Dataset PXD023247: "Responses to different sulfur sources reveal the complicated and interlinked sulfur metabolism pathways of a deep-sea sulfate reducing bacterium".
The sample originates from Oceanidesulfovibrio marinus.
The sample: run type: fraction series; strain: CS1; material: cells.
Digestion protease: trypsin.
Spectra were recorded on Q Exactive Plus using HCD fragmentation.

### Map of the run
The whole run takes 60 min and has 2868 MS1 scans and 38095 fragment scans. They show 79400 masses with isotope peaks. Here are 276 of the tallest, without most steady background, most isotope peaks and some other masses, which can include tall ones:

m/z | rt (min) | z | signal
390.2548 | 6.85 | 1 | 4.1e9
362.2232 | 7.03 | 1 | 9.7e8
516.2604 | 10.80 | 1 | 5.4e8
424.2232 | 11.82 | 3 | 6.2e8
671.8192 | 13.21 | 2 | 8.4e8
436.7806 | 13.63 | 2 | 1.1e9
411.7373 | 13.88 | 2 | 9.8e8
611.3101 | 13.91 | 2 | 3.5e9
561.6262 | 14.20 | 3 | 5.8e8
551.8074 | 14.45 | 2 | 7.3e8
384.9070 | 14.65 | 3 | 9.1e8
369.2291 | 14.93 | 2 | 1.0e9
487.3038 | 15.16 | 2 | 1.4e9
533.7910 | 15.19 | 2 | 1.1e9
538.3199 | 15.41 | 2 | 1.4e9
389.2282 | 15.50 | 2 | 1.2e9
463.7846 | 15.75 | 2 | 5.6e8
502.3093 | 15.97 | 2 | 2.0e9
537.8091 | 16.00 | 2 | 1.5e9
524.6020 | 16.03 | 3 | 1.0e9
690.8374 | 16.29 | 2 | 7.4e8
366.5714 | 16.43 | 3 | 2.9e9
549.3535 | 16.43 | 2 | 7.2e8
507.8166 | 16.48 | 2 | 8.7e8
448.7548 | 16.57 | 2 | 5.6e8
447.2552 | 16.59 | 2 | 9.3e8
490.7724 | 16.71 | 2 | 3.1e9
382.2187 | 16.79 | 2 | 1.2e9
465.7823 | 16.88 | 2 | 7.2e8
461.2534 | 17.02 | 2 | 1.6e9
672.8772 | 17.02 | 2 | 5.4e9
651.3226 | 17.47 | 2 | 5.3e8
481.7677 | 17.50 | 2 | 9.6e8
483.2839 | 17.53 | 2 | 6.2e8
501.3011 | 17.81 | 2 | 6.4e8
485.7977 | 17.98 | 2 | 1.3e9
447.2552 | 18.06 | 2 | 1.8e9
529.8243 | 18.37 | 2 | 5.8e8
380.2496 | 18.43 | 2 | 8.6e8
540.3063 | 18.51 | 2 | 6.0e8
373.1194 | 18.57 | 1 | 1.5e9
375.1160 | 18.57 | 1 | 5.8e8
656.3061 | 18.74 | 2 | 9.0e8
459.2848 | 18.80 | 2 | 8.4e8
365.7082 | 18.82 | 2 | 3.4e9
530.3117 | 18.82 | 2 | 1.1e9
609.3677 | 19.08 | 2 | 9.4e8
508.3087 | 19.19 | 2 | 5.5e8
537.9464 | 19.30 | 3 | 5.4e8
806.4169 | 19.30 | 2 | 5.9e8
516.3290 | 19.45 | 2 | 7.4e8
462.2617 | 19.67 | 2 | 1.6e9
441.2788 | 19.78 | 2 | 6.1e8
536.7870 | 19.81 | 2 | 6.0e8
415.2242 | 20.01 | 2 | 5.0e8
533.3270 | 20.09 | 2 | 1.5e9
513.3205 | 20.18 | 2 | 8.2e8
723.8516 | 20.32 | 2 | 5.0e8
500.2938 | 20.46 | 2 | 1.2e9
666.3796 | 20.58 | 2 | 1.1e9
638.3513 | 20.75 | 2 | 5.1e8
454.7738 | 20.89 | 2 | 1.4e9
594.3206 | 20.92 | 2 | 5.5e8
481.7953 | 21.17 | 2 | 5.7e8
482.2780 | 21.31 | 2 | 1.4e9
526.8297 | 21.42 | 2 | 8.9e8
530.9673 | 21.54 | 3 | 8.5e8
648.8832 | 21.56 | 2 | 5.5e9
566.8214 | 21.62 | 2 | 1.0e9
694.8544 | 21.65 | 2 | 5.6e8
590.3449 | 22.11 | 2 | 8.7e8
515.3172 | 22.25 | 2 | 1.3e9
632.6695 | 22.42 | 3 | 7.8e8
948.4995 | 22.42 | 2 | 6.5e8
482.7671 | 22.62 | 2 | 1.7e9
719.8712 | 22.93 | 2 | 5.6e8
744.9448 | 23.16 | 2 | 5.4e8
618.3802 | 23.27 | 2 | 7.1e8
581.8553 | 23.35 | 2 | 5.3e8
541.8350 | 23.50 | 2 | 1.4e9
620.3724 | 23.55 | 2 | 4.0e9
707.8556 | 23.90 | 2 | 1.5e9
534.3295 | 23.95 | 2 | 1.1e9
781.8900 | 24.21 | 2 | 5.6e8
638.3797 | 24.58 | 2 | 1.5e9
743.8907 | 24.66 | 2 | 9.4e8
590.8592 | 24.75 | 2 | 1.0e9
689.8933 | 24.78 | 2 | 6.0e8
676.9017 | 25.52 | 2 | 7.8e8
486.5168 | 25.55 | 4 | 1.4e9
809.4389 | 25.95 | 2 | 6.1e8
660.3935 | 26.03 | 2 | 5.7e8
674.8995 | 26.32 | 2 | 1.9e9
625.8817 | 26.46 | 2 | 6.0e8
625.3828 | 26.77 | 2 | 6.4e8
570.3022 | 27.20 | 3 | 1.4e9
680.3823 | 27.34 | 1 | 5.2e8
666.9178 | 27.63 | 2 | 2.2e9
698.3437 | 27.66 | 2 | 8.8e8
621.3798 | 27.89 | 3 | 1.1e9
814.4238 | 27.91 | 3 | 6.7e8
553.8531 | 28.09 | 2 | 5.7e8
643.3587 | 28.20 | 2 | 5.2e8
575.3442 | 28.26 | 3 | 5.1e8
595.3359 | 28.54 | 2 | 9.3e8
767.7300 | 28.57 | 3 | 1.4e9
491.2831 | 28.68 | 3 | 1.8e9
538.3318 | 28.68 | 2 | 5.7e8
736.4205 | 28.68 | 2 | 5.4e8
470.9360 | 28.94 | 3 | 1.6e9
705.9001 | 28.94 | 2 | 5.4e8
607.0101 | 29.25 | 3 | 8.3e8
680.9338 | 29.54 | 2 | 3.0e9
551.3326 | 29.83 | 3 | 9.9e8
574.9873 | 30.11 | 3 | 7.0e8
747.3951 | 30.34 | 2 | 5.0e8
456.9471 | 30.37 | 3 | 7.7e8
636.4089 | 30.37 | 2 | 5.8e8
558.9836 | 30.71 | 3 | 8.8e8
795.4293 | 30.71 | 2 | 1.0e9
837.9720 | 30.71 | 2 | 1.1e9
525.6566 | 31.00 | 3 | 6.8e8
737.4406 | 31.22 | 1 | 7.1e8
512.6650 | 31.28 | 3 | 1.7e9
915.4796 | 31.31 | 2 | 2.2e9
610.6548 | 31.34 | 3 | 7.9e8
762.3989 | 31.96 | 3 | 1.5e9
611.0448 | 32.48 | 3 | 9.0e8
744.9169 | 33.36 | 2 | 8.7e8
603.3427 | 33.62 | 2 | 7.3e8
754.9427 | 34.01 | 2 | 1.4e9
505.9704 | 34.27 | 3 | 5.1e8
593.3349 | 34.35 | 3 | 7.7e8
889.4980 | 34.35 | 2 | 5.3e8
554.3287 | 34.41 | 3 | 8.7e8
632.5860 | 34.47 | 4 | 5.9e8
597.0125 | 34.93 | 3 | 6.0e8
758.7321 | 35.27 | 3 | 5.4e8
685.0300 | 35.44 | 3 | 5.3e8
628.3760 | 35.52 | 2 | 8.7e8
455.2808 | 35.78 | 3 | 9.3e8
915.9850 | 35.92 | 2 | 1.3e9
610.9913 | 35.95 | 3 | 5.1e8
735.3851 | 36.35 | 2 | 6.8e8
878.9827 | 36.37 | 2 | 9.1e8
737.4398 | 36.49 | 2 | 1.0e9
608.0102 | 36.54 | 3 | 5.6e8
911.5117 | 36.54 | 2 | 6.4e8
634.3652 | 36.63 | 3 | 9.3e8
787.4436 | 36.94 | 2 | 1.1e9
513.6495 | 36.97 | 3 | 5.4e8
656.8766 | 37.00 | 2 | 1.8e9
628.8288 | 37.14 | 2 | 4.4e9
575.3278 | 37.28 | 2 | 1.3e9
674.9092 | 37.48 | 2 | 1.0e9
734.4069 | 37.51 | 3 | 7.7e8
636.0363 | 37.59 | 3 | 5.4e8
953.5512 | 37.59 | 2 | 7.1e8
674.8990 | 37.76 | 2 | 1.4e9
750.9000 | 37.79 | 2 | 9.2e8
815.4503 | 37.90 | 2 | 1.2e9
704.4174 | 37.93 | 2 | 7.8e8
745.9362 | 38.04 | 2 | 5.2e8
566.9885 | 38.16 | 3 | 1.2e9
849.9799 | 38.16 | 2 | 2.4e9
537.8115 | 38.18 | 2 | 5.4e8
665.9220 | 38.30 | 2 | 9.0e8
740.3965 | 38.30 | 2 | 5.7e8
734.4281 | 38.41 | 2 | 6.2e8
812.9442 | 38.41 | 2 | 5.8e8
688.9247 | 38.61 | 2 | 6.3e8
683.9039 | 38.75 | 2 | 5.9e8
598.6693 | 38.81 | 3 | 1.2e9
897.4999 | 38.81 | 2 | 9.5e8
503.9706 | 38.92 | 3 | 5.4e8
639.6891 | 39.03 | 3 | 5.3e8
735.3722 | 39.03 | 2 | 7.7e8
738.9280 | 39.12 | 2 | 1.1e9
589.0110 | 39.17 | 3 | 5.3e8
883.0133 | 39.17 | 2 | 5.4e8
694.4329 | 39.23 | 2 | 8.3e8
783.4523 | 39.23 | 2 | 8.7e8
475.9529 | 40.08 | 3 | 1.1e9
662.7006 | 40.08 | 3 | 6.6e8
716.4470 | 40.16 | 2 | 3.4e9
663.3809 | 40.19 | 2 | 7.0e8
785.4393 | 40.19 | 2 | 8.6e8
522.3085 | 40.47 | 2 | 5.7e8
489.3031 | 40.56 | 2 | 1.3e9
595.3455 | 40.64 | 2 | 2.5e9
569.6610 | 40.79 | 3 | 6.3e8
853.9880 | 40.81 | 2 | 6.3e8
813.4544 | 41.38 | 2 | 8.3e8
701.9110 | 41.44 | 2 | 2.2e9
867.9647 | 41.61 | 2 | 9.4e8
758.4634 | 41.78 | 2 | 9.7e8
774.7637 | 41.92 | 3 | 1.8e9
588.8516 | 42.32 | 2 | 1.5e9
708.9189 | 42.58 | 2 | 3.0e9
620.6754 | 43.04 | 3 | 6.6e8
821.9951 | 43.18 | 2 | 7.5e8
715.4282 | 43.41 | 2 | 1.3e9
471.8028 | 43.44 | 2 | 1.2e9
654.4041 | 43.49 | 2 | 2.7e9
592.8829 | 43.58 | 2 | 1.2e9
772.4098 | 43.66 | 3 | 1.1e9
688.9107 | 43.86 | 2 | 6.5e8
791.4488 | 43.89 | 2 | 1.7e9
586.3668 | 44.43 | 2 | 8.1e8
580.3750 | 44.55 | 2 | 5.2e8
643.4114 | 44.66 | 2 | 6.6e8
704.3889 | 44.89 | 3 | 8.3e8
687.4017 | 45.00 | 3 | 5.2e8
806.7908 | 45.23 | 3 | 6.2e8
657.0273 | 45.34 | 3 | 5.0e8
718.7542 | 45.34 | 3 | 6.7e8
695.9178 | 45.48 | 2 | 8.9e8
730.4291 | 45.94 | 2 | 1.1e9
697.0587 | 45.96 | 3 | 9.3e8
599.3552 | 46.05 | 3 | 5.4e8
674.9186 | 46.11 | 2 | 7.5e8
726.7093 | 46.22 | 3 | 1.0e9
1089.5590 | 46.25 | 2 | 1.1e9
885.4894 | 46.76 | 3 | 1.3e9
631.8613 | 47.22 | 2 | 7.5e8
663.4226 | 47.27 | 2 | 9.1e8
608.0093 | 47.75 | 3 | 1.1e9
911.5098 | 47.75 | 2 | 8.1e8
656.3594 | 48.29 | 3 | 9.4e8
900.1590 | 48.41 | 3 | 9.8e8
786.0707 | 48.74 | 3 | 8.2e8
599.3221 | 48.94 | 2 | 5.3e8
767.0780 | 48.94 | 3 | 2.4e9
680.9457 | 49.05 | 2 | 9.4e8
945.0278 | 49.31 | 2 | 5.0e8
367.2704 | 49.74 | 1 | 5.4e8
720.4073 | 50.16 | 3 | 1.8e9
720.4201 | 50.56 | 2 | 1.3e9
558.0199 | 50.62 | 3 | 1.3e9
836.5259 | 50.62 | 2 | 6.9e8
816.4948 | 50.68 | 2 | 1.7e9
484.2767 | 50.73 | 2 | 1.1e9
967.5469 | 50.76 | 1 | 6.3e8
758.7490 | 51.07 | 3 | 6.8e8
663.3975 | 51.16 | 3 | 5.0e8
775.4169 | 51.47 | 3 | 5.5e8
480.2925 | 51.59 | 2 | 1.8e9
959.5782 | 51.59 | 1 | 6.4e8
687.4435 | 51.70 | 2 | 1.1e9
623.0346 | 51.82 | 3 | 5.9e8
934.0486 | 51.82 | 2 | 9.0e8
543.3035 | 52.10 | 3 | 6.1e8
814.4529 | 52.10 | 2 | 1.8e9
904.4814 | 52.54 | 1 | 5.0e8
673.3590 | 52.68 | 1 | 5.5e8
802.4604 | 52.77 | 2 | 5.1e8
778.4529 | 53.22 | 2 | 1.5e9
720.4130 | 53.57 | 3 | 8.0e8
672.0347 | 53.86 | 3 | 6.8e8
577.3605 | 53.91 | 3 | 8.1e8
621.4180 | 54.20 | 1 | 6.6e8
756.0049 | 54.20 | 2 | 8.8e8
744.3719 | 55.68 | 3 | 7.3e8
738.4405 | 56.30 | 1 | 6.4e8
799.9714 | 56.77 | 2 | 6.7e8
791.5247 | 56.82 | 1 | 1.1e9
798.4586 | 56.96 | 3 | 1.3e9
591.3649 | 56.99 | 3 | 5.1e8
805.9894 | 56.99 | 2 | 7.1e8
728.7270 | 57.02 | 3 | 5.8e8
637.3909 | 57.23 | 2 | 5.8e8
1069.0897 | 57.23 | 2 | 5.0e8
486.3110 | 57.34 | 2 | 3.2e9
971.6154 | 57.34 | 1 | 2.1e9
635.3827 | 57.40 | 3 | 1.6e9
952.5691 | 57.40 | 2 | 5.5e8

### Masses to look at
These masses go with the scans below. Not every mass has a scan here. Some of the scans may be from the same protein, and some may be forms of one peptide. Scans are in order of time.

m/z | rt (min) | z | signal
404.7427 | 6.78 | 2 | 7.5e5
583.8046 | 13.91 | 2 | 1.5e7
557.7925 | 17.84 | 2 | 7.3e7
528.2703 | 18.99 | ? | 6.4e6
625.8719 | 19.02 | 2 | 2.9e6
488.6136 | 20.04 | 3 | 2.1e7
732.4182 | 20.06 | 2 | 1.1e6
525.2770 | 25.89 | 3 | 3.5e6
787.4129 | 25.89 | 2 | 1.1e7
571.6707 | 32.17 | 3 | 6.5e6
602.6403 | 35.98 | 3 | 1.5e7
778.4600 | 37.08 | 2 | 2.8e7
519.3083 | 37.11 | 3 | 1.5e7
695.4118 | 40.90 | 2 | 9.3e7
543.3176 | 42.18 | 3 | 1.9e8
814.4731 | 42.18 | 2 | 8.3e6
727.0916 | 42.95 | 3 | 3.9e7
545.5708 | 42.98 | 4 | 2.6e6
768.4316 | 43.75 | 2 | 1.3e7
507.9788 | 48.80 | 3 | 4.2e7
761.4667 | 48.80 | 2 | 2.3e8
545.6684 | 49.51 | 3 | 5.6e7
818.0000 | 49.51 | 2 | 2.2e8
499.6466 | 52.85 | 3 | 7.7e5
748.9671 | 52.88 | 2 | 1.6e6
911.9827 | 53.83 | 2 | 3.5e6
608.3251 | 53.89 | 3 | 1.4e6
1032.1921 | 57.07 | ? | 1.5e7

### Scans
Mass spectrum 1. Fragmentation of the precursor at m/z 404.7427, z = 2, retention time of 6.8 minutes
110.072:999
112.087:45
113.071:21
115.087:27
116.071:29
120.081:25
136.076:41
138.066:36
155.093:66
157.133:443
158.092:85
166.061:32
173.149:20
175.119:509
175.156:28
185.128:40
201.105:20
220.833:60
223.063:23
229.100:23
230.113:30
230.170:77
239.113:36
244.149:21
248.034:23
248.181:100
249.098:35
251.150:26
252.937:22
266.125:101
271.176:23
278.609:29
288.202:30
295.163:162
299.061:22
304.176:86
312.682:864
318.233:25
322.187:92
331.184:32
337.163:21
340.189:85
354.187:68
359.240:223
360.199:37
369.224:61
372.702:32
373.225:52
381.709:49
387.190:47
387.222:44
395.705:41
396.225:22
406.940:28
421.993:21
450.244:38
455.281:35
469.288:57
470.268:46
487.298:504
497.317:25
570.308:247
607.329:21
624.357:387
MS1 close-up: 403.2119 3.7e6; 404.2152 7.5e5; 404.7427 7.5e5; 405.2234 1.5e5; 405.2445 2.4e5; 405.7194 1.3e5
Peptide matches: {"AIHQALR": "99%"}
Source protein: GAK system XXXCH domain-containing protein (DQK91_12515, A0A6P1ZH89)
Marked peaks:
110.072  immonium H
112.087  immonium R-NH3
157.133  a2
158.092  y1-NH3
175.119  y1
185.128  b2
251.150  int IH
266.125  int HQ
271.176  y2-NH3
288.202  y2
304.176  b3-H2O
312.682  y5^2
322.187  b3
337.163  int HQA
359.240  y3
369.224  y6^2
396.225  prec-NH3^2
450.244  b4
469.288  y4-H2O
470.268  y4-NH3
487.298  y4
607.329  y5-NH3
624.357  y5

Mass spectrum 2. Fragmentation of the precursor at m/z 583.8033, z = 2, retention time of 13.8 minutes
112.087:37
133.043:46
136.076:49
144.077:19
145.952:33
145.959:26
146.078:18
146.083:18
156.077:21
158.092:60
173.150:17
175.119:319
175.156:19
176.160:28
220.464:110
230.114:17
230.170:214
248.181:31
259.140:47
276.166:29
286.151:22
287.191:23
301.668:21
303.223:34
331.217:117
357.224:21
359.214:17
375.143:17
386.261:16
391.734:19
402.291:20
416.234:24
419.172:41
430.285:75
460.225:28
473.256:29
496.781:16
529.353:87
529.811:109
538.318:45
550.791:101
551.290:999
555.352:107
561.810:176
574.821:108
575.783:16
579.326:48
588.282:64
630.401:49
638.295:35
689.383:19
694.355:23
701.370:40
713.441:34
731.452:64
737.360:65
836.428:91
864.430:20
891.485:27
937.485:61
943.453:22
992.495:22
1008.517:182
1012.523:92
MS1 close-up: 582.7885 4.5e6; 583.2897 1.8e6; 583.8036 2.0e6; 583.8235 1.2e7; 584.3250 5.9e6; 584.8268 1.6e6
Peptide matches: {"(tmt)-Q(deam)NDLYQR": "70%", "(tmt)-QN(deam)DLYQR": "30%"}
The fragments leave the site open.
Source protein: GAK system XXXCH domain-containing protein (DQK91_12515, A0A6P1ZH89)
Marked peaks (top candidate):
112.087  immonium R-NH3
136.076  immonium Y
158.092  y1-NH3
175.119  y1
230.170  intact tag
286.151  y2-NH3
331.217  a1
359.214  b1
473.256  b2
579.326  y4
588.282  b3
694.355  y5
701.370  b4
864.430  b5
992.495  b6

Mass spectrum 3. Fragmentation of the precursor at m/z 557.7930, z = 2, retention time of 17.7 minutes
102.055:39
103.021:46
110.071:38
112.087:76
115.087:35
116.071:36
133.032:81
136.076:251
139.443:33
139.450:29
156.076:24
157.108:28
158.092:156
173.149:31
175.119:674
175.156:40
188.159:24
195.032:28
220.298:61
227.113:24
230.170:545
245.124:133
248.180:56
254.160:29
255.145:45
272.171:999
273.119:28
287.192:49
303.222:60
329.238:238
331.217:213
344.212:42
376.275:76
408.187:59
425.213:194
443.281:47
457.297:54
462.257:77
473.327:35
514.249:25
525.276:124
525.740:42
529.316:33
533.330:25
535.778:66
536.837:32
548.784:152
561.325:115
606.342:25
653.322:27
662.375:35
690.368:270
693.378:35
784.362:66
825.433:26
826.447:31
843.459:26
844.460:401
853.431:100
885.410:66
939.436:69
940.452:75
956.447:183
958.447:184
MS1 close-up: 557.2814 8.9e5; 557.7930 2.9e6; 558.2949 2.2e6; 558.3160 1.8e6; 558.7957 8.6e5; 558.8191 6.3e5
Peptide matches: {"(tmt)-TMVEYSR": "99%"}
Source protein: 4Fe-4S dicluster domain-containing protein (E8L03_08560, A0ABX6NFQ7)
Marked peaks:
102.055  immonium E
112.087  immonium R-NH3
136.076  immonium Y
157.108  y1-H2O
158.092  y1-NH3
175.119  y1
230.170  intact tag
245.124  y2-NH3
303.222  a1
331.217  b1
408.187  y3-NH3
425.213  y3
462.257  b2
533.330  a3
548.784  prec-H2O^2
561.325  b3
653.322  y5
662.375  a4
690.368  b4
784.362  y6
825.433  a5
853.431  b5

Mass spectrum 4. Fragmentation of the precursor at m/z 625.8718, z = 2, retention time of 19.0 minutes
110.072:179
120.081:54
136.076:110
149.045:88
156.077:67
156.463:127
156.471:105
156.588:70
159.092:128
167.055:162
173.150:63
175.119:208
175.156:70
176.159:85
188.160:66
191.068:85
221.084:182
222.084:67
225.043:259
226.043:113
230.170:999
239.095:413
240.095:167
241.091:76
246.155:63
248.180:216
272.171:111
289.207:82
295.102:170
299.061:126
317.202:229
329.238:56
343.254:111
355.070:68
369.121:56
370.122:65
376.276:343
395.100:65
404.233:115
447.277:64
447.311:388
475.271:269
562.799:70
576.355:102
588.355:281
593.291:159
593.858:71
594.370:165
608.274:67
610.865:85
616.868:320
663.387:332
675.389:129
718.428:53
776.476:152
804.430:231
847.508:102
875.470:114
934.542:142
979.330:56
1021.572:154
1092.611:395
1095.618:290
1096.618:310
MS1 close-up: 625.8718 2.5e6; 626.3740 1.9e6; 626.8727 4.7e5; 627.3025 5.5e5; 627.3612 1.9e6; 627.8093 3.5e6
Peptide matches: {"(tmt)-SSALSEAK(tmt)": "99%"}
Source protein: Tetratricopeptide repeat protein (E8L03_12935, A0ABX6NHP7)
Marked peaks:
230.170  intact tag
289.207  a1
317.202  b1
376.276  y1
404.233  b2
447.277  a3
447.311  y2
475.271  b3
576.355  y3
588.355  b4
616.868  prec-H2O^2
663.387  y4
675.389  b5
776.476  y5
804.430  b6
847.508  y6
875.470  b7
934.542  y7

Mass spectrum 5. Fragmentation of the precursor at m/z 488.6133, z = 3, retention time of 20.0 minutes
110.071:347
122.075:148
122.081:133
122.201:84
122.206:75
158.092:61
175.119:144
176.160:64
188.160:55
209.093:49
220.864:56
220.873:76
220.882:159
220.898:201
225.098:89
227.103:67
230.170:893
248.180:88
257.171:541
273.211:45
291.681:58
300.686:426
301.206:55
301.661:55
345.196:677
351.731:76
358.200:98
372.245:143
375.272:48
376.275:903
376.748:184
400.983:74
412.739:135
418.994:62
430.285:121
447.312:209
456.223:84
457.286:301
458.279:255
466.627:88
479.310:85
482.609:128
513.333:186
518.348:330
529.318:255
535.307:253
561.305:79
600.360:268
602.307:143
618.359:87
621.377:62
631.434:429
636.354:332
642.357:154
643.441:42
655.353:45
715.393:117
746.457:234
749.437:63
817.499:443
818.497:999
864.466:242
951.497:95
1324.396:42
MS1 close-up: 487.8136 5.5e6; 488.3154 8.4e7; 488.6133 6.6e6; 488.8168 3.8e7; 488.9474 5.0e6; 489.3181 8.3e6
Peptide matches: {"(tmt)-AAYTLDSHK(tmt)": "99%"}
Source protein: Tetratricopeptide repeat protein (E8L03_12935, A0ABX6NHP7)
Marked peaks:
110.071  immonium H
230.170  intact tag
257.171  y2^2
273.211  a1
291.681  y3-H2O^2
300.686  y3^2
301.206  b1
358.200  y4^2
372.245  b2
376.275  y1
482.609  prec-H2O^3
513.333  y2
535.307  b3
600.360  y3
636.354  b4
715.393  y4
749.437  b5
864.466  b6
951.497  b7

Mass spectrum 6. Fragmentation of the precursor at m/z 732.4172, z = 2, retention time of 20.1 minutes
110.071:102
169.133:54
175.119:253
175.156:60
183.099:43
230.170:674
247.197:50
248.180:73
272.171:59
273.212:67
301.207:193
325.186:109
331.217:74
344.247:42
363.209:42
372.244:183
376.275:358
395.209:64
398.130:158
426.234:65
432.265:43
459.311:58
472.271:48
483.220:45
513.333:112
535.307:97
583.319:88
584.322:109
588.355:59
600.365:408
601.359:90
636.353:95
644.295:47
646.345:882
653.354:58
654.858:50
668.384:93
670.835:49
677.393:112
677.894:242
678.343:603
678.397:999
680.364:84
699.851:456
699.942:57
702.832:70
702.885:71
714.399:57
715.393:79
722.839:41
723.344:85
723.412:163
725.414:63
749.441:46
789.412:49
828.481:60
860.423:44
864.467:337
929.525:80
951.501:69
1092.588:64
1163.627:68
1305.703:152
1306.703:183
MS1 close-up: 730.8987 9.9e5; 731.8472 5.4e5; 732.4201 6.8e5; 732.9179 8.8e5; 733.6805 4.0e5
Same neutral mass as scan 5, in a different charge state and at about the same time. The peaks in common include scan 5's b4, b5, b6, b7, y1, y2, y3 and y4.
Peptide matches: {"(tmt)-AAYTLDSHK(tmt)": "99%"}
Source protein: Tetratricopeptide repeat protein (E8L03_12935, A0ABX6NHP7)
Marked peaks:
110.071  immonium H
230.170  intact tag
273.212  a1
301.207  b1
344.247  a2
372.244  b2
376.275  y1
513.333  y2
535.307  b3
600.365  y3
636.353  b4
715.393  y4
723.412  prec-H2O^2
749.441  b5
828.481  y5
864.467  b6
929.525  y6
951.501  b7
1092.588  y7
1163.627  y8

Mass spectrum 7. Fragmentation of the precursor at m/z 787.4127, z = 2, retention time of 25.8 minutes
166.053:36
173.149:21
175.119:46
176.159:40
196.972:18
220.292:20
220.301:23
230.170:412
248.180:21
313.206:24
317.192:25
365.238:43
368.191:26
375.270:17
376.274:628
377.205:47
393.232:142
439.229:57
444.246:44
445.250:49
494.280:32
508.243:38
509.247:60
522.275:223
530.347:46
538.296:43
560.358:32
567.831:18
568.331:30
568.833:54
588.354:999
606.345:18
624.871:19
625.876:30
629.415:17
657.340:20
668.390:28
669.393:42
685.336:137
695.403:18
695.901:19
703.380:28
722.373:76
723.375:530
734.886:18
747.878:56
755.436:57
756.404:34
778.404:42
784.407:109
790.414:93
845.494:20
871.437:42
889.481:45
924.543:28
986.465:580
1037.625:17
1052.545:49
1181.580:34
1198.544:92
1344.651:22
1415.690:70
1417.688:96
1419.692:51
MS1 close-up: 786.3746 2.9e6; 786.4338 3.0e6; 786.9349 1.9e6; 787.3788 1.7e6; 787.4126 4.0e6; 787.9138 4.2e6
Peptide matches: {"(tmt)-YEYVSDPDK(tmt)": "99%"}
Source protein: 4Fe-4S dicluster domain-containing protein (E8L03_08560, A0ABX6NFQ7)
Marked peaks:
230.170  intact tag
365.238  a1
376.274  y1
393.232  b1
494.280  a2
522.275  b2
588.354  y3
657.340  a3
685.336  b3
703.380  y4
778.404  prec-H2O^2
784.407  b4
790.414  y5
871.437  b5
889.481  y6
986.465  b6
1052.545  y7
1181.580  y8
1198.544  b8

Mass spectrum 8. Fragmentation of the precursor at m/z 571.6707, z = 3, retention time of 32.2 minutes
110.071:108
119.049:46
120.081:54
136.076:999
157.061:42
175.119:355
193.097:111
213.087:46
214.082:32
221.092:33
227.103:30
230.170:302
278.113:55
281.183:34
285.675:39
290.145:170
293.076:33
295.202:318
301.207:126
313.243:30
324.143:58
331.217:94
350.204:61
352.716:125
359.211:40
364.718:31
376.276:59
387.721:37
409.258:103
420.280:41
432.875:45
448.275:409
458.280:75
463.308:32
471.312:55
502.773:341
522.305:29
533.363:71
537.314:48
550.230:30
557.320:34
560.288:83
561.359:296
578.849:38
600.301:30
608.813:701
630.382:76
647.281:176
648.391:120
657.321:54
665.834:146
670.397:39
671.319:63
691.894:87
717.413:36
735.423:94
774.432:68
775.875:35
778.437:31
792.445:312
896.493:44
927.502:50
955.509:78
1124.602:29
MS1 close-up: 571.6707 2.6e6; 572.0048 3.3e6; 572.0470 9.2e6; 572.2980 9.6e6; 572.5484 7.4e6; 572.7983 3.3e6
Peptide matches: {"(tmt)-TPELPELN(deam)GK(tmt)R": "99%"}
Source protein: 4Fe-4S dicluster domain-containing protein (E8L03_08560, A0ABX6NFQ7)
Marked peaks:
175.119  y1
230.170  intact tag
295.202  y3^2
331.217  b1
352.716  y4^2
409.258  y5^2
522.305  y7^2
578.849  y8^2
670.397  b4
691.894  y10^2
896.493  b6
1124.602  b8

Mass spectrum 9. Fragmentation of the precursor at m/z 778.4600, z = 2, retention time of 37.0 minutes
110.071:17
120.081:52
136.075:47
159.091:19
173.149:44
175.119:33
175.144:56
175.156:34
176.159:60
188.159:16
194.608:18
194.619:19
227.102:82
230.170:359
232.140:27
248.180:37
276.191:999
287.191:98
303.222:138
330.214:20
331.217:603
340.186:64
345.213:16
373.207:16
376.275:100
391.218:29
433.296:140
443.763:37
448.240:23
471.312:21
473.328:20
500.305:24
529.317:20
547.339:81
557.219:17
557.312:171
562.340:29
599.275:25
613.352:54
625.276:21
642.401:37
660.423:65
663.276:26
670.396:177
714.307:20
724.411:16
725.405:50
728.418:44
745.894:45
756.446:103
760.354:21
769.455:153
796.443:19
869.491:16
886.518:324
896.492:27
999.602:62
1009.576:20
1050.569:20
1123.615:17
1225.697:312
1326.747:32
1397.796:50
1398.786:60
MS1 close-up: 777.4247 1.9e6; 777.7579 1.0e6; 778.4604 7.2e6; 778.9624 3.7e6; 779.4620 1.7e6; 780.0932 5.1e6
Compared with scan 8, the neutral mass is about 157.08 Da lighter. The peaks in common include that scan's b1, b4 and b6. Shifted by that mass, divided by the ion's charge: scan 8's y7^2 to 443.763 (y6^2 here), y8^2 to 500.305 (y7^2 here), y10^2 to 613.352 (y9^2 here).
Peptide matches: {"(tmt)-TPELPELNGK(tmt)": "99%"}
Source protein: 4Fe-4S dicluster domain-containing protein (E8L03_08560, A0ABX6NFQ7)
Marked peaks:
227.102  int PE
230.170  intact tag
303.222  a1
331.217  b1
340.186  int PEL
376.275  y1
433.296  y2
443.763  y6^2
500.305  y7^2
529.317  a3
547.339  y3
557.312  b3
613.352  y9^2
642.401  a4
660.423  y4
670.396  b4
769.455  prec-H2O^2
869.491  y6-NH3
886.518  y6
896.492  b6
999.602  y7
1009.576  b7
1123.615  b8
1225.697  y9

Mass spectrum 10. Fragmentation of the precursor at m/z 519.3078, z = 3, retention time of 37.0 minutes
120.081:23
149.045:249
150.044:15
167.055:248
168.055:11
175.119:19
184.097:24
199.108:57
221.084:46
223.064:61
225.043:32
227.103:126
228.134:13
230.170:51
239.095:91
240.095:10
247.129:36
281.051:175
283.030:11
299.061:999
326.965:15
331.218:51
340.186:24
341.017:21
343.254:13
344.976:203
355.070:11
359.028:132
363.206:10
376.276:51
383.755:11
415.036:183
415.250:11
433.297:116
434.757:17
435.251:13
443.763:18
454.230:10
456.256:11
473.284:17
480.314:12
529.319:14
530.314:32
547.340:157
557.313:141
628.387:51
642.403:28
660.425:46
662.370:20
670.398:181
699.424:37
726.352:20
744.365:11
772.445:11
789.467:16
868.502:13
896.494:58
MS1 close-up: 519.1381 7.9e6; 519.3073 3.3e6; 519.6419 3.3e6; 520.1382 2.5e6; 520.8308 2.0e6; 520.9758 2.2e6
Same neutral mass as scan 9, at another charge and at about the same time. Shared peaks include scan 9's b3, b4, b6, y1, y2, y3, y4 and y6^2.
Peptide matches: {"(tmt)-TPELPELNGK(tmt)": "99%"}
Source protein: 4Fe-4S dicluster domain-containing protein (E8L03_08560, A0ABX6NFQ7)
Marked peaks:
230.170  intact tag
331.218  b1
340.186  int PEL
376.276  y1
433.297  y2
434.757  y6-H2O^2
435.251  y6-NH3^2
443.763  y6^2
454.230  int PELN
529.319  a3
530.314  y3-NH3
547.340  y3
557.313  b3
642.403  a4
660.425  y4
670.398  b4
772.445  y5-NH3
789.467  y5
868.502  y6-H2O
896.494  b6

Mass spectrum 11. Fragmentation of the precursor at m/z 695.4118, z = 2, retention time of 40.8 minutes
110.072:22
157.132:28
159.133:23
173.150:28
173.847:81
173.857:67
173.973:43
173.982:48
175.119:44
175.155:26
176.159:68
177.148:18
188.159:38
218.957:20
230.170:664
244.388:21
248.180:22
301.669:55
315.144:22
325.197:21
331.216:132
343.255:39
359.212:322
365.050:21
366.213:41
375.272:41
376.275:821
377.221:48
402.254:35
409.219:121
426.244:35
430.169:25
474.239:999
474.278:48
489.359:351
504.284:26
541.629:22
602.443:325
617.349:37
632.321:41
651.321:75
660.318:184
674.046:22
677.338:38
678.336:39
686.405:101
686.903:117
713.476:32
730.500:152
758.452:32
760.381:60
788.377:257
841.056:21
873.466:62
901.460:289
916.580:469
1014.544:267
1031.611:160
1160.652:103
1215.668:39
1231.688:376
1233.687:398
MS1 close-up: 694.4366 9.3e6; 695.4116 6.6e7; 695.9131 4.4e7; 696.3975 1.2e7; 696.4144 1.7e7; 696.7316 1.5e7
Peptide matches: {"(tmt)-EDWQLIK(tmt)": "99%"}
Source protein: 4Fe-4S dicluster domain-containing protein (E8L03_08560, A0ABX6NFQ7)
Marked peaks:
230.170  intact tag
315.144  int WQ
331.216  a1
359.212  b1
376.275  y1
430.169  int DWQ
474.239  b2
489.359  y2
602.443  y3
632.321  a3
660.318  b3
686.405  prec-H2O^2
686.903  prec-NH3^2
713.476  y4-NH3
730.500  y4
760.381  a4
788.377  b4
873.466  a5
901.460  b5
916.580  y5
1014.544  b6
1031.611  y6

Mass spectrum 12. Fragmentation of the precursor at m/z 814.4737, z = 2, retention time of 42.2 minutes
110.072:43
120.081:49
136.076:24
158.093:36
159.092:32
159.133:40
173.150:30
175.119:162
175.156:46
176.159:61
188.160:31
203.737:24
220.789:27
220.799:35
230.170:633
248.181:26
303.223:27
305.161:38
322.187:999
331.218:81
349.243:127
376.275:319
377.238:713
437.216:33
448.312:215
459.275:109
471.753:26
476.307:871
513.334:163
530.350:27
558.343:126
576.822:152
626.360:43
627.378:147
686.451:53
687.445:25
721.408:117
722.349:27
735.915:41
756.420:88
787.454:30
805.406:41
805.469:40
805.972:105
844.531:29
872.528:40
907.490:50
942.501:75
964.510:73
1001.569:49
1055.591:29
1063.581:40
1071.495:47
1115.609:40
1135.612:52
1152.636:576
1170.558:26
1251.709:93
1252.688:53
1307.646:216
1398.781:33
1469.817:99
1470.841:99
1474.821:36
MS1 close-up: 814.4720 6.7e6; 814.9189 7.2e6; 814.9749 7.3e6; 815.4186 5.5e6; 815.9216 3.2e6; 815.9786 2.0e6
Peptide matches: {"(tmt)-FVPLWENHK(tmt)": "99%"}
Source protein: 4Fe-4S dicluster domain-containing protein (E8L03_08560, A0ABX6NFQ7)
Marked peaks:
110.072  immonium H
120.081  immonium F
159.092  immonium W
230.170  intact tag
349.243  a1
376.275  y1
377.238  b1
448.312  a2
471.753  y5^2
476.307  b2
513.334  y2
576.822  y7^2
626.360  y8^2
627.378  y3
686.451  b4
756.420  y4
805.469  prec-H2O^2
844.531  a5
872.528  b5
942.501  y5
1001.569  b6
1055.591  y6
1115.609  b7
1135.612  y7-NH3
1152.636  y7
1251.709  y8

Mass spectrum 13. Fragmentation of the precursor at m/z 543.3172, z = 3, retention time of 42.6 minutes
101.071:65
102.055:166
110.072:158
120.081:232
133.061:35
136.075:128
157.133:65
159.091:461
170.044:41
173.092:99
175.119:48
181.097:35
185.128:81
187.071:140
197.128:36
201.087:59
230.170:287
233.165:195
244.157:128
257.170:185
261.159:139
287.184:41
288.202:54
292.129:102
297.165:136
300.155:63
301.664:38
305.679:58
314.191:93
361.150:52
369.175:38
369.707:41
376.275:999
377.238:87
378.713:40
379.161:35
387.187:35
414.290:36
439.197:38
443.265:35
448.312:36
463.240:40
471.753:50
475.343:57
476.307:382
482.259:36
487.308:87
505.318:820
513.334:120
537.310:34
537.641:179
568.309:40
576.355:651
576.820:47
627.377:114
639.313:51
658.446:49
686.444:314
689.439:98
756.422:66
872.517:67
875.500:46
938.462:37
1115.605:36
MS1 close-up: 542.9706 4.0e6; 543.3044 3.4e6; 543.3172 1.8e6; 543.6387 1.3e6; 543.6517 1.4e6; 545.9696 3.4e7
Same neutral mass as scan 12, in a different charge state and at about the same time. Recurring here: that scan's b5, b7, y1, y2, y3, y4, y5^2 and y7^2.
Peptide matches: {"(tmt)-FVPLWENHK(tmt)": "99%"}
Source protein: 4Fe-4S dicluster domain-containing protein (E8L03_08560, A0ABX6NFQ7)
Marked peaks:
102.055  immonium E
110.072  immonium H
120.081  immonium F
159.091  immonium W
197.128  int VP
230.170  intact tag
257.170  y2^2
305.679  y3-NH3^2
314.191  y3^2
369.707  y4-H2O^2
376.275  y1
377.238  b1
378.713  y4^2
448.312  a2
463.240  y5-NH3^2
471.753  y5^2
476.307  b2
513.334  y2
537.310  prec-H2O^3
537.641  prec-NH3^3
568.309  y7-NH3^2
576.820  y7^2
627.377  y3
658.446  a4
686.444  b4
756.422  y4
872.517  b5
1115.605  b7

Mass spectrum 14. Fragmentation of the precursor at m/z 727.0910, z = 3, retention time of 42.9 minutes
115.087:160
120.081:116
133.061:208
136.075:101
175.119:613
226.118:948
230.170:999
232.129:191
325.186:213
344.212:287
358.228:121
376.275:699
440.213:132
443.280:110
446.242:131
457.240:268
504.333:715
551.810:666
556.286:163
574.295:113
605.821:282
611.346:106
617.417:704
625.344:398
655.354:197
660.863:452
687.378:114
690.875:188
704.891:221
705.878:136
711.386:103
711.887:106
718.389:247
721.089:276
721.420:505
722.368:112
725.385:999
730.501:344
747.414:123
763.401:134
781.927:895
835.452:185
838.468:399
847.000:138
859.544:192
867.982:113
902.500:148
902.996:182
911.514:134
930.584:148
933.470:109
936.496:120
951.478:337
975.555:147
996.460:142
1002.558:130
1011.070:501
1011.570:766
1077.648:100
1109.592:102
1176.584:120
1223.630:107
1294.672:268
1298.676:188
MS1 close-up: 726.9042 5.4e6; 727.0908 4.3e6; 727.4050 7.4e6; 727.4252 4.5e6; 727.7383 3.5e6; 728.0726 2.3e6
Peptide matches: {"(tmt)-QEK(tmt)EEFAELLQK(tmt)": "99%"}
Source protein: Tetratricopeptide repeat protein (E8L03_12935, A0ABX6NHP7)
Marked peaks:
120.081  immonium F
230.170  intact tag
358.228  b1
376.275  y1
504.333  y2
551.810  b5^2
617.417  y3
625.344  b6^2
660.863  b7^2
721.089  prec-H2O^3
721.420  prec-NH3^3
725.385  b8^2
730.501  y4
781.927  b9^2
838.468  b10^2
847.000  y10^2
859.544  y5
902.500  b11^2
902.996  b11^2+i
911.514  y11^2
930.584  y6
1077.648  y7

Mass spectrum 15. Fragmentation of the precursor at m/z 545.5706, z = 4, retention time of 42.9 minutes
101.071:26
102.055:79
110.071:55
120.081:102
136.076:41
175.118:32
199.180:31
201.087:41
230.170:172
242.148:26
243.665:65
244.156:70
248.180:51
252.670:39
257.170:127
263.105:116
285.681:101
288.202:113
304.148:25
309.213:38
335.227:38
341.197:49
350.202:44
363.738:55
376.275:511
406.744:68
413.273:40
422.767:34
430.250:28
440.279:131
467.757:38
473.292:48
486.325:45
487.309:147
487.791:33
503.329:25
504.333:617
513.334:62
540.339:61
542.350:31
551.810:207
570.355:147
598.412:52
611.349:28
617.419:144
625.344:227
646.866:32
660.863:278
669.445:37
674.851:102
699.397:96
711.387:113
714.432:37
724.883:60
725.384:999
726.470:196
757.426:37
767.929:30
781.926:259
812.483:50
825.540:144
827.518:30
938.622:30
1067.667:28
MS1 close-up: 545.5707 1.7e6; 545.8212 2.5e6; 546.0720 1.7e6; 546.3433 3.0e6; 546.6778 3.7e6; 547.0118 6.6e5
The same neutral mass as scan 14, in a different charge state and at about the same time. The peaks in common include that scan's b5^2, b6^2, b7^2, b8^2, b9^2, y1, y2 and y3.
Peptide matches: {"(tmt)-QEK(tmt)EEFAELLQK(tmt)": "99%"}
Source protein: Tetratricopeptide repeat protein (E8L03_12935, A0ABX6NHP7)
Marked peaks:
101.071  immonium Q
102.055  immonium E
120.081  immonium F
201.087  int AE
230.170  intact tag
242.148  int LQ
244.156  y2-NH3^2
252.670  y2^2
309.213  y3^2
376.275  y1
422.767  b3^2
486.325  y2-H2O
487.309  y2-NH3
504.333  y2
551.810  b5^2
617.419  y3
625.344  b6^2
660.863  b7^2
725.384  b8^2
781.926  b9^2

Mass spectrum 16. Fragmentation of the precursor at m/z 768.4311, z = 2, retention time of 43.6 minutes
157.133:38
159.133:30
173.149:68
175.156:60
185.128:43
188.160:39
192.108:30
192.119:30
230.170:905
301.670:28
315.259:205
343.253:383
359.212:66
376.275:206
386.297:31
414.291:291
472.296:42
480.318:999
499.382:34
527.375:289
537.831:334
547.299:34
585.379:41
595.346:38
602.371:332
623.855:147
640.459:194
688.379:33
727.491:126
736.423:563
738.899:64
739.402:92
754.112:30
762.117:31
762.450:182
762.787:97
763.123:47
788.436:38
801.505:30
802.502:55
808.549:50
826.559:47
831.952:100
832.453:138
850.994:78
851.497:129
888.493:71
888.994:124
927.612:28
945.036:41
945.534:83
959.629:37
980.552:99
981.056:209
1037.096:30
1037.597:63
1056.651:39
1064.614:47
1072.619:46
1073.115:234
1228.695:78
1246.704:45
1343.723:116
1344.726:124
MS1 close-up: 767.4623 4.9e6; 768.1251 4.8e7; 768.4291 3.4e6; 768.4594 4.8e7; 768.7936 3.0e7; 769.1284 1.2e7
Peptide matches: unassigned
Seems to contain ions of: (tmt)-IALLSVTEGDDK(tmt)PEK(tmt) (3+), giving y1 376.275, b2 414.291, b3 527.375, y3 602.371, b4 640.459, b5 727.491, b6 826.559, b7 927.612, y4 959.629, b8 1056.651, b10 1228.695, y7 1246.704, b11 1343.723

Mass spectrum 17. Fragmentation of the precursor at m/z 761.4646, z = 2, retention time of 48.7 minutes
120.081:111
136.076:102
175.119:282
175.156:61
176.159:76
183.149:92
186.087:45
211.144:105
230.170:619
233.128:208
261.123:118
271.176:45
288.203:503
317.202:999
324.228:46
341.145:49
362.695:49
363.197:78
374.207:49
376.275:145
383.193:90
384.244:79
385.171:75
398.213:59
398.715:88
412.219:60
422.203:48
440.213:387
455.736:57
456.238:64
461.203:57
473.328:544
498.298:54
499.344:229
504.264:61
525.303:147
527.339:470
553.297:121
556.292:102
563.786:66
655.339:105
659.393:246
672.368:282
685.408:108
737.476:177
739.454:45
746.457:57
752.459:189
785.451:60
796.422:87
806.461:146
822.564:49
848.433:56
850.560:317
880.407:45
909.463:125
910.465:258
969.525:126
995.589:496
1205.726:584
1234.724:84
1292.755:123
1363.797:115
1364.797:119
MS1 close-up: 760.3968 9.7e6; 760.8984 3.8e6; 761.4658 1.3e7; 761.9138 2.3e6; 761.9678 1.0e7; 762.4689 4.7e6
Peptide matches: {"(tmt)-SPIPLIPTGELR": "99%"}
Source protein: 4Fe-4S dicluster domain-containing protein (E8L03_08560, A0ABX6NFQ7)
Marked peaks:
175.119  y1
183.149  int PI-CO
211.144  int PI
230.170  intact tag
271.176  y2-NH3
288.203  y2
317.202  b1
324.228  int IPL
385.171  int PTGE
498.298  y9^2
499.344  a3
527.339  b3
655.339  y6-NH3
672.368  y6
737.476  b5
752.459  prec-H2O^2
785.451  y7
822.564  a6
850.560  b6
995.589  y9
1205.726  y11
1234.724  b10

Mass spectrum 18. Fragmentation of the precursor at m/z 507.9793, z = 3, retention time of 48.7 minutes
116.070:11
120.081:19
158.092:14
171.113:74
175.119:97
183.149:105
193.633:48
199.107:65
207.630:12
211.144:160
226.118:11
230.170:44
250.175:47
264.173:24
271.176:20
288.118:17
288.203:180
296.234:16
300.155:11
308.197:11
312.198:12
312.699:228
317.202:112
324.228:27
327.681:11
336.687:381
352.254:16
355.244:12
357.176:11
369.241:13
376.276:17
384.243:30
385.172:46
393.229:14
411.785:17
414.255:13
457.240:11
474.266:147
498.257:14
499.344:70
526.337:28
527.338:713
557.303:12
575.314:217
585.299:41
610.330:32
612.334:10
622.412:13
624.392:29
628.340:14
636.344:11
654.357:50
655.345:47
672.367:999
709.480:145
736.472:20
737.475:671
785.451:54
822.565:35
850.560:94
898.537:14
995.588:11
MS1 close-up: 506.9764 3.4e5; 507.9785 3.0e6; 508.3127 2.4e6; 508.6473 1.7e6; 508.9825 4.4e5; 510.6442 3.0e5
Same neutral mass as scan 17, at another charge and at about the same time. Recurring here: that scan's b3, b5, b6, y1, y2, y6, y7 and y9.
Peptide matches: {"(tmt)-SPIPLIPTGELR": "99%"}
Source protein: 4Fe-4S dicluster domain-containing protein (E8L03_08560, A0ABX6NFQ7)
Marked peaks:
158.092  y1-NH3
171.113  int PT-CO
175.119  y1
183.149  int PI-CO
199.107  int PT
211.144  int PI
230.170  intact tag
271.176  y2-NH3
288.118  int TGE
288.203  y2
300.155  int GEL
308.197  int PIP
317.202  b1
324.228  int IPL
327.681  y6-H2O^2
336.687  y6^2
385.172  int PTGE
393.229  y7^2
414.255  b2
457.240  y4-NH3
474.266  y4
498.257  int PTGEL
499.344  a3
527.338  b3
557.303  y5-H2O
575.314  y5
624.392  b4
654.357  y6-H2O
655.345  y6-NH3
672.367  y6
709.480  a5
737.475  b5
785.451  y7
822.565  a6
850.560  b6
898.537  y8
995.588  y9

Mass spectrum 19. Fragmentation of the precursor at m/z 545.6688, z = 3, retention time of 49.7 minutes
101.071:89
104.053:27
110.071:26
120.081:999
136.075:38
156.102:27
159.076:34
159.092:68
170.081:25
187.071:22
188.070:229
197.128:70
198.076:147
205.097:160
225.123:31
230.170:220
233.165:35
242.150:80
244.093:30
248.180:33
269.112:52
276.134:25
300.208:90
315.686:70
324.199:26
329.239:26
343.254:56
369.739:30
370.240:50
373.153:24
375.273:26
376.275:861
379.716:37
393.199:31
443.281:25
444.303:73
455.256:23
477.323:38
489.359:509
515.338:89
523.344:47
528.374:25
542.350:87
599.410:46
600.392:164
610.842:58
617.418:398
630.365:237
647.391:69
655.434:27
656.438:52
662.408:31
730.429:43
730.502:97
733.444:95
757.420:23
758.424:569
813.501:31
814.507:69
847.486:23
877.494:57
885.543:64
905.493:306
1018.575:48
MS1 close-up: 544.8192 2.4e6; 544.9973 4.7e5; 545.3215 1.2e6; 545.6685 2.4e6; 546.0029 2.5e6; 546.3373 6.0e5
Peptide matches: {"(tmt)-LTADQFLQLK(tmt)": "99%"}
Source protein: 4Fe-4S dicluster domain-containing protein (E8L03_08560, A0ABX6NFQ7)
Marked peaks:
101.071  immonium Q
120.081  immonium F
159.076  int AD-CO
187.071  int AD
230.170  intact tag
242.150  int LQ
244.093  int DQ
276.134  int QF
343.254  b1
376.275  y1
444.303  b2
489.359  y2
515.338  b3
599.410  y3-H2O
600.392  y3-NH3
617.418  y3
630.365  b4
730.429  a5
730.502  y4
758.424  b5
877.494  a6
905.493  b6
1018.575  b7

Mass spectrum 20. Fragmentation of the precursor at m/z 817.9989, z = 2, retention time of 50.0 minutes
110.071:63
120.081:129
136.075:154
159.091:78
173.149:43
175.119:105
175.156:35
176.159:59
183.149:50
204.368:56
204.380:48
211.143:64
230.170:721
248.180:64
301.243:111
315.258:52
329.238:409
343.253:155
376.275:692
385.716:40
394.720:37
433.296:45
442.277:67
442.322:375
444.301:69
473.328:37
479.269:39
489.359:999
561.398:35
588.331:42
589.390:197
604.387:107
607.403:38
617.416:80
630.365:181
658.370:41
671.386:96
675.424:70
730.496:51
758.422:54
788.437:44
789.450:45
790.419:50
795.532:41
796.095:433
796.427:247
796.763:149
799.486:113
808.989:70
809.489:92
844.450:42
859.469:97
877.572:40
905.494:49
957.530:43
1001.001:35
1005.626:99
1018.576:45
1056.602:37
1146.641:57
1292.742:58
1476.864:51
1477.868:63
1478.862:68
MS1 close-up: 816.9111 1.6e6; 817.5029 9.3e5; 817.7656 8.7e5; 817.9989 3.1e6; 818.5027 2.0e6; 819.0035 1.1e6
The same neutral mass as scan 19, at another charge and at about the same time. Recurring here: that scan's b4, b5, b6, b7, y1, y2, y3 and y4.
Peptide matches: {"(tmt)-LTADQFLQLK(tmt)": "99%"}
Source protein: 4Fe-4S dicluster domain-containing protein (E8L03_08560, A0ABX6NFQ7)
Marked peaks:
120.081  immonium F
230.170  intact tag
315.258  a1
343.253  b1
376.275  y1
444.301  b2
489.359  y2
617.416  y3
630.365  b4
730.496  y4
758.422  b5
808.989  prec-H2O^2
809.489  prec-NH3^2
877.572  y5
905.494  b6
1005.626  y6
1018.576  b7
1146.641  b8
1292.742  y9

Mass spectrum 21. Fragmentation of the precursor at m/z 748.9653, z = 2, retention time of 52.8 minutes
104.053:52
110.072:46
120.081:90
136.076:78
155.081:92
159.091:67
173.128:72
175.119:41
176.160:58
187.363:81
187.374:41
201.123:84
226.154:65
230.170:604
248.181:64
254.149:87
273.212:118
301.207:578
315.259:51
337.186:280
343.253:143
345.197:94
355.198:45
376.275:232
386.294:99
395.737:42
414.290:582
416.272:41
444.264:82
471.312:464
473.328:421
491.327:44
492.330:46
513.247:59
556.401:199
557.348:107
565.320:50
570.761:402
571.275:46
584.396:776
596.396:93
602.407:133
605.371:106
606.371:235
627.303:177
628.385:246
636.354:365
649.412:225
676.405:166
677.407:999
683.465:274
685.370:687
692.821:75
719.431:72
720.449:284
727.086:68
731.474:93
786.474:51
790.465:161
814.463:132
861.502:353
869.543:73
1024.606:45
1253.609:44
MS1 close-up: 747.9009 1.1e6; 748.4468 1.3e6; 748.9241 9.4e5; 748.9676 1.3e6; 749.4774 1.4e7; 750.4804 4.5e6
Peptide matches: {"(tmt)-DVLAWPLPK(tmt)": "99%"}
Source protein: Transposase (E8L03_19665, A0ABX6NK81)
Marked peaks:
159.091  immonium W
230.170  intact tag
345.197  b1
376.275  y1
416.272  a2
444.264  b2
473.328  y2
557.348  b3
628.385  b4
683.465  y4
786.474  a5
814.463  b5
869.543  y5
1024.606  b7

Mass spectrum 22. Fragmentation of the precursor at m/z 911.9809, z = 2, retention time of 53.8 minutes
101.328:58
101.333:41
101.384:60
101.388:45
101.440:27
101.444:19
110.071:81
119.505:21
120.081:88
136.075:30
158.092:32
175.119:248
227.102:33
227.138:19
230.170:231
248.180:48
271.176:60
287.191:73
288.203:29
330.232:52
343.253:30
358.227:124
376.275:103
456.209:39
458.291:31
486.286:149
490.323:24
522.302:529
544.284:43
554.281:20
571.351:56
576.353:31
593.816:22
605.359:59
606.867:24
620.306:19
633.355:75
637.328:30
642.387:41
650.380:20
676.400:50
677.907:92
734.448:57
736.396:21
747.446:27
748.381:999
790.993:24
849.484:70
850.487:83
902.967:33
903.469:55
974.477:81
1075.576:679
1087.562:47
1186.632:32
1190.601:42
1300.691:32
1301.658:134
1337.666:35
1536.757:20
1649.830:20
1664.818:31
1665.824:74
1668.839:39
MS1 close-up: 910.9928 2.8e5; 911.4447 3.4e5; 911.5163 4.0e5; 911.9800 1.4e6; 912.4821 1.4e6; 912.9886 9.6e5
Peptide matches: {"(tmt)-GAQFDPELVDSFLR": "99%"}
Source protein: HD domain-containing protein (DQK91_01780, A0A6P1ZM41)
Marked peaks:
120.081  immonium F
158.092  y1-NH3
175.119  y1
227.102  int PE
230.170  intact tag
271.176  y2-NH3
287.191  b1
288.203  y2
330.232  a2
358.227  b2
458.291  a3
486.286  b3
522.302  y4
554.281  int PELVD
605.359  a4
620.306  y5-NH3
633.355  b4
637.328  y5
736.396  y6
748.381  b5
849.484  y7
902.967  prec-H2O^2
903.469  prec-NH3^2
974.477  b7
1075.576  y9
1087.562  b8
1186.632  b9
1190.601  y10
1301.658  b10
1337.666  y11
1536.757  y13

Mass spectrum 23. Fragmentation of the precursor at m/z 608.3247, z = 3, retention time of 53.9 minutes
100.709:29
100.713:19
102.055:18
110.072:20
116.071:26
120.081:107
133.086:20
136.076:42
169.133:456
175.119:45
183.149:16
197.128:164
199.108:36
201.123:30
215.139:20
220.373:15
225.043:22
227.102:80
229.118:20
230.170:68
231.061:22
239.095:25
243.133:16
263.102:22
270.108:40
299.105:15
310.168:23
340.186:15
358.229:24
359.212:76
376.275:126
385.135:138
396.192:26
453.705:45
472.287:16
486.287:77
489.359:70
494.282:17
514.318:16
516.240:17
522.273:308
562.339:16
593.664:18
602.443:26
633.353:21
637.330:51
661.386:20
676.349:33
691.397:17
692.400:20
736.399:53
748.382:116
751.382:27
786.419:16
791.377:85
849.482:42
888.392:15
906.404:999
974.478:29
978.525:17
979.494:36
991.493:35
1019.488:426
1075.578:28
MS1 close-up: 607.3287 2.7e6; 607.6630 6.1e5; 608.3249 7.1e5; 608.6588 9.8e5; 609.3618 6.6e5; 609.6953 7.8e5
Same neutral mass as scan 22, in a different charge state and at about the same time. Shared peaks include that scan's b4, b5, b7, y1, y5, y6, y7 and y9.
Peptide matches: {"(tmt)-GAQFDPELVDSFLR": "90%"}
Source protein: HD domain-containing protein (DQK91_01780, A0A6P1ZM41)
Marked peaks:
102.055  immonium E
120.081  immonium F
175.119  y1
230.170  intact tag
358.229  b2
486.287  b3
633.353  b4
637.330  y5
736.399  y6
748.382  b5
849.482  y7
974.478  b7
978.525  y8
1075.578  y9

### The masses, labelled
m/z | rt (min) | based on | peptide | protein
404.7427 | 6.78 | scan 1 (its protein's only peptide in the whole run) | AIHQALR | GAK system XXXCH domain-containing protein (A0A6P1ZH89) (rests on one peptide)
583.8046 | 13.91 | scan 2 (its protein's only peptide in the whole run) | (tmt)-Q(deam)NDLYQR (site uncertain) | GAK system XXXCH domain-containing protein (A0A6P1ZH89) (rests on one peptide)
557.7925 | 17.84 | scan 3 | (tmt)-TMVEYSR | 4Fe-4S dicluster domain-containing protein (A0ABX6NFQ7)
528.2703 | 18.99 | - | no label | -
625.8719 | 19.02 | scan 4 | (tmt)-SSALSEAK(tmt) | Tetratricopeptide repeat protein (A0ABX6NHP7)
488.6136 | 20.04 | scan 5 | (tmt)-AAYTLDSHK(tmt) | Tetratricopeptide repeat protein (A0ABX6NHP7)
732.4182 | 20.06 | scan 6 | (tmt)-AAYTLDSHK(tmt) | Tetratricopeptide repeat protein (A0ABX6NHP7)
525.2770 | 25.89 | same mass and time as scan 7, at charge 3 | (tmt)-YEYVSDPDK(tmt) | 4Fe-4S dicluster domain-containing protein (A0ABX6NFQ7)
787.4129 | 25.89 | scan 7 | (tmt)-YEYVSDPDK(tmt) | 4Fe-4S dicluster domain-containing protein (A0ABX6NFQ7)
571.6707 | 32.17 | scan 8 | (tmt)-TPELPELN(deam)GK(tmt)R | 4Fe-4S dicluster domain-containing protein (A0ABX6NFQ7)
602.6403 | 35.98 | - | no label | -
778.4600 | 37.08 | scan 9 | (tmt)-TPELPELNGK(tmt) | 4Fe-4S dicluster domain-containing protein (A0ABX6NFQ7)
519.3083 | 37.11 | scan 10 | (tmt)-TPELPELNGK(tmt) | 4Fe-4S dicluster domain-containing protein (A0ABX6NFQ7)
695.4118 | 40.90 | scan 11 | (tmt)-EDWQLIK(tmt) | 4Fe-4S dicluster domain-containing protein (A0ABX6NFQ7)
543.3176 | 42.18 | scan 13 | (tmt)-FVPLWENHK(tmt) | 4Fe-4S dicluster domain-containing protein (A0ABX6NFQ7)
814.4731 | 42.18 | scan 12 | (tmt)-FVPLWENHK(tmt) | 4Fe-4S dicluster domain-containing protein (A0ABX6NFQ7)
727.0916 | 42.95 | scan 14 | (tmt)-QEK(tmt)EEFAELLQK(tmt) | Tetratricopeptide repeat protein (A0ABX6NHP7)
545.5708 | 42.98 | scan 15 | (tmt)-QEK(tmt)EEFAELLQK(tmt) | Tetratricopeptide repeat protein (A0ABX6NHP7)
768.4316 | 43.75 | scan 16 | no label | -
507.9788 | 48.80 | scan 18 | (tmt)-SPIPLIPTGELR | 4Fe-4S dicluster domain-containing protein (A0ABX6NFQ7)
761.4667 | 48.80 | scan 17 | (tmt)-SPIPLIPTGELR | 4Fe-4S dicluster domain-containing protein (A0ABX6NFQ7)
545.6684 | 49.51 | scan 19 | (tmt)-LTADQFLQLK(tmt) | 4Fe-4S dicluster domain-containing protein (A0ABX6NFQ7)
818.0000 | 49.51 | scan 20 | (tmt)-LTADQFLQLK(tmt) | 4Fe-4S dicluster domain-containing protein (A0ABX6NFQ7)
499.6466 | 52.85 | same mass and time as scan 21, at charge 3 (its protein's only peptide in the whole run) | (tmt)-DVLAWPLPK(tmt) | Transposase (A0ABX6NK81) (rests on one peptide)
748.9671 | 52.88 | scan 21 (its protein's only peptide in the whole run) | (tmt)-DVLAWPLPK(tmt) | Transposase (A0ABX6NK81) (rests on one peptide)
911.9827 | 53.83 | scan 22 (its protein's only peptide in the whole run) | (tmt)-GAQFDPELVDSFLR | HD domain-containing protein (A0A6P1ZM41) (rests on one peptide)
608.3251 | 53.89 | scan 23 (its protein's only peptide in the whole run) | (tmt)-GAQFDPELVDSFLR | HD domain-containing protein (A0A6P1ZM41) (rests on one peptide)
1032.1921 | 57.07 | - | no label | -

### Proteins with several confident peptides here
- Scans 1 and 2: 2 peptides of GAK system XXXCH domain-containing protein (DQK91_12515, A0A6P1ZH89). These scans cover residues 111-117 and 174-180 of its 189 residues.
- Scans 3, 7, 8, 9, 10, 11, 12, 13, 17, 18, 19 and 20: 8 peptides of 4Fe-4S dicluster domain-containing protein (E8L03_08560, A0ABX6NFQ7). These scans cover residues 240-246, 287-298, 300-308, 389-399, 470-479, 680-686 and 740-748 of its 773 residues.
- Scans 4, 5, 6, 14 and 15: 3 peptides of Tetratricopeptide repeat protein (E8L03_12935, A0ABX6NHP7). These scans cover residues 46-66 and 99-106 of its 267 residues.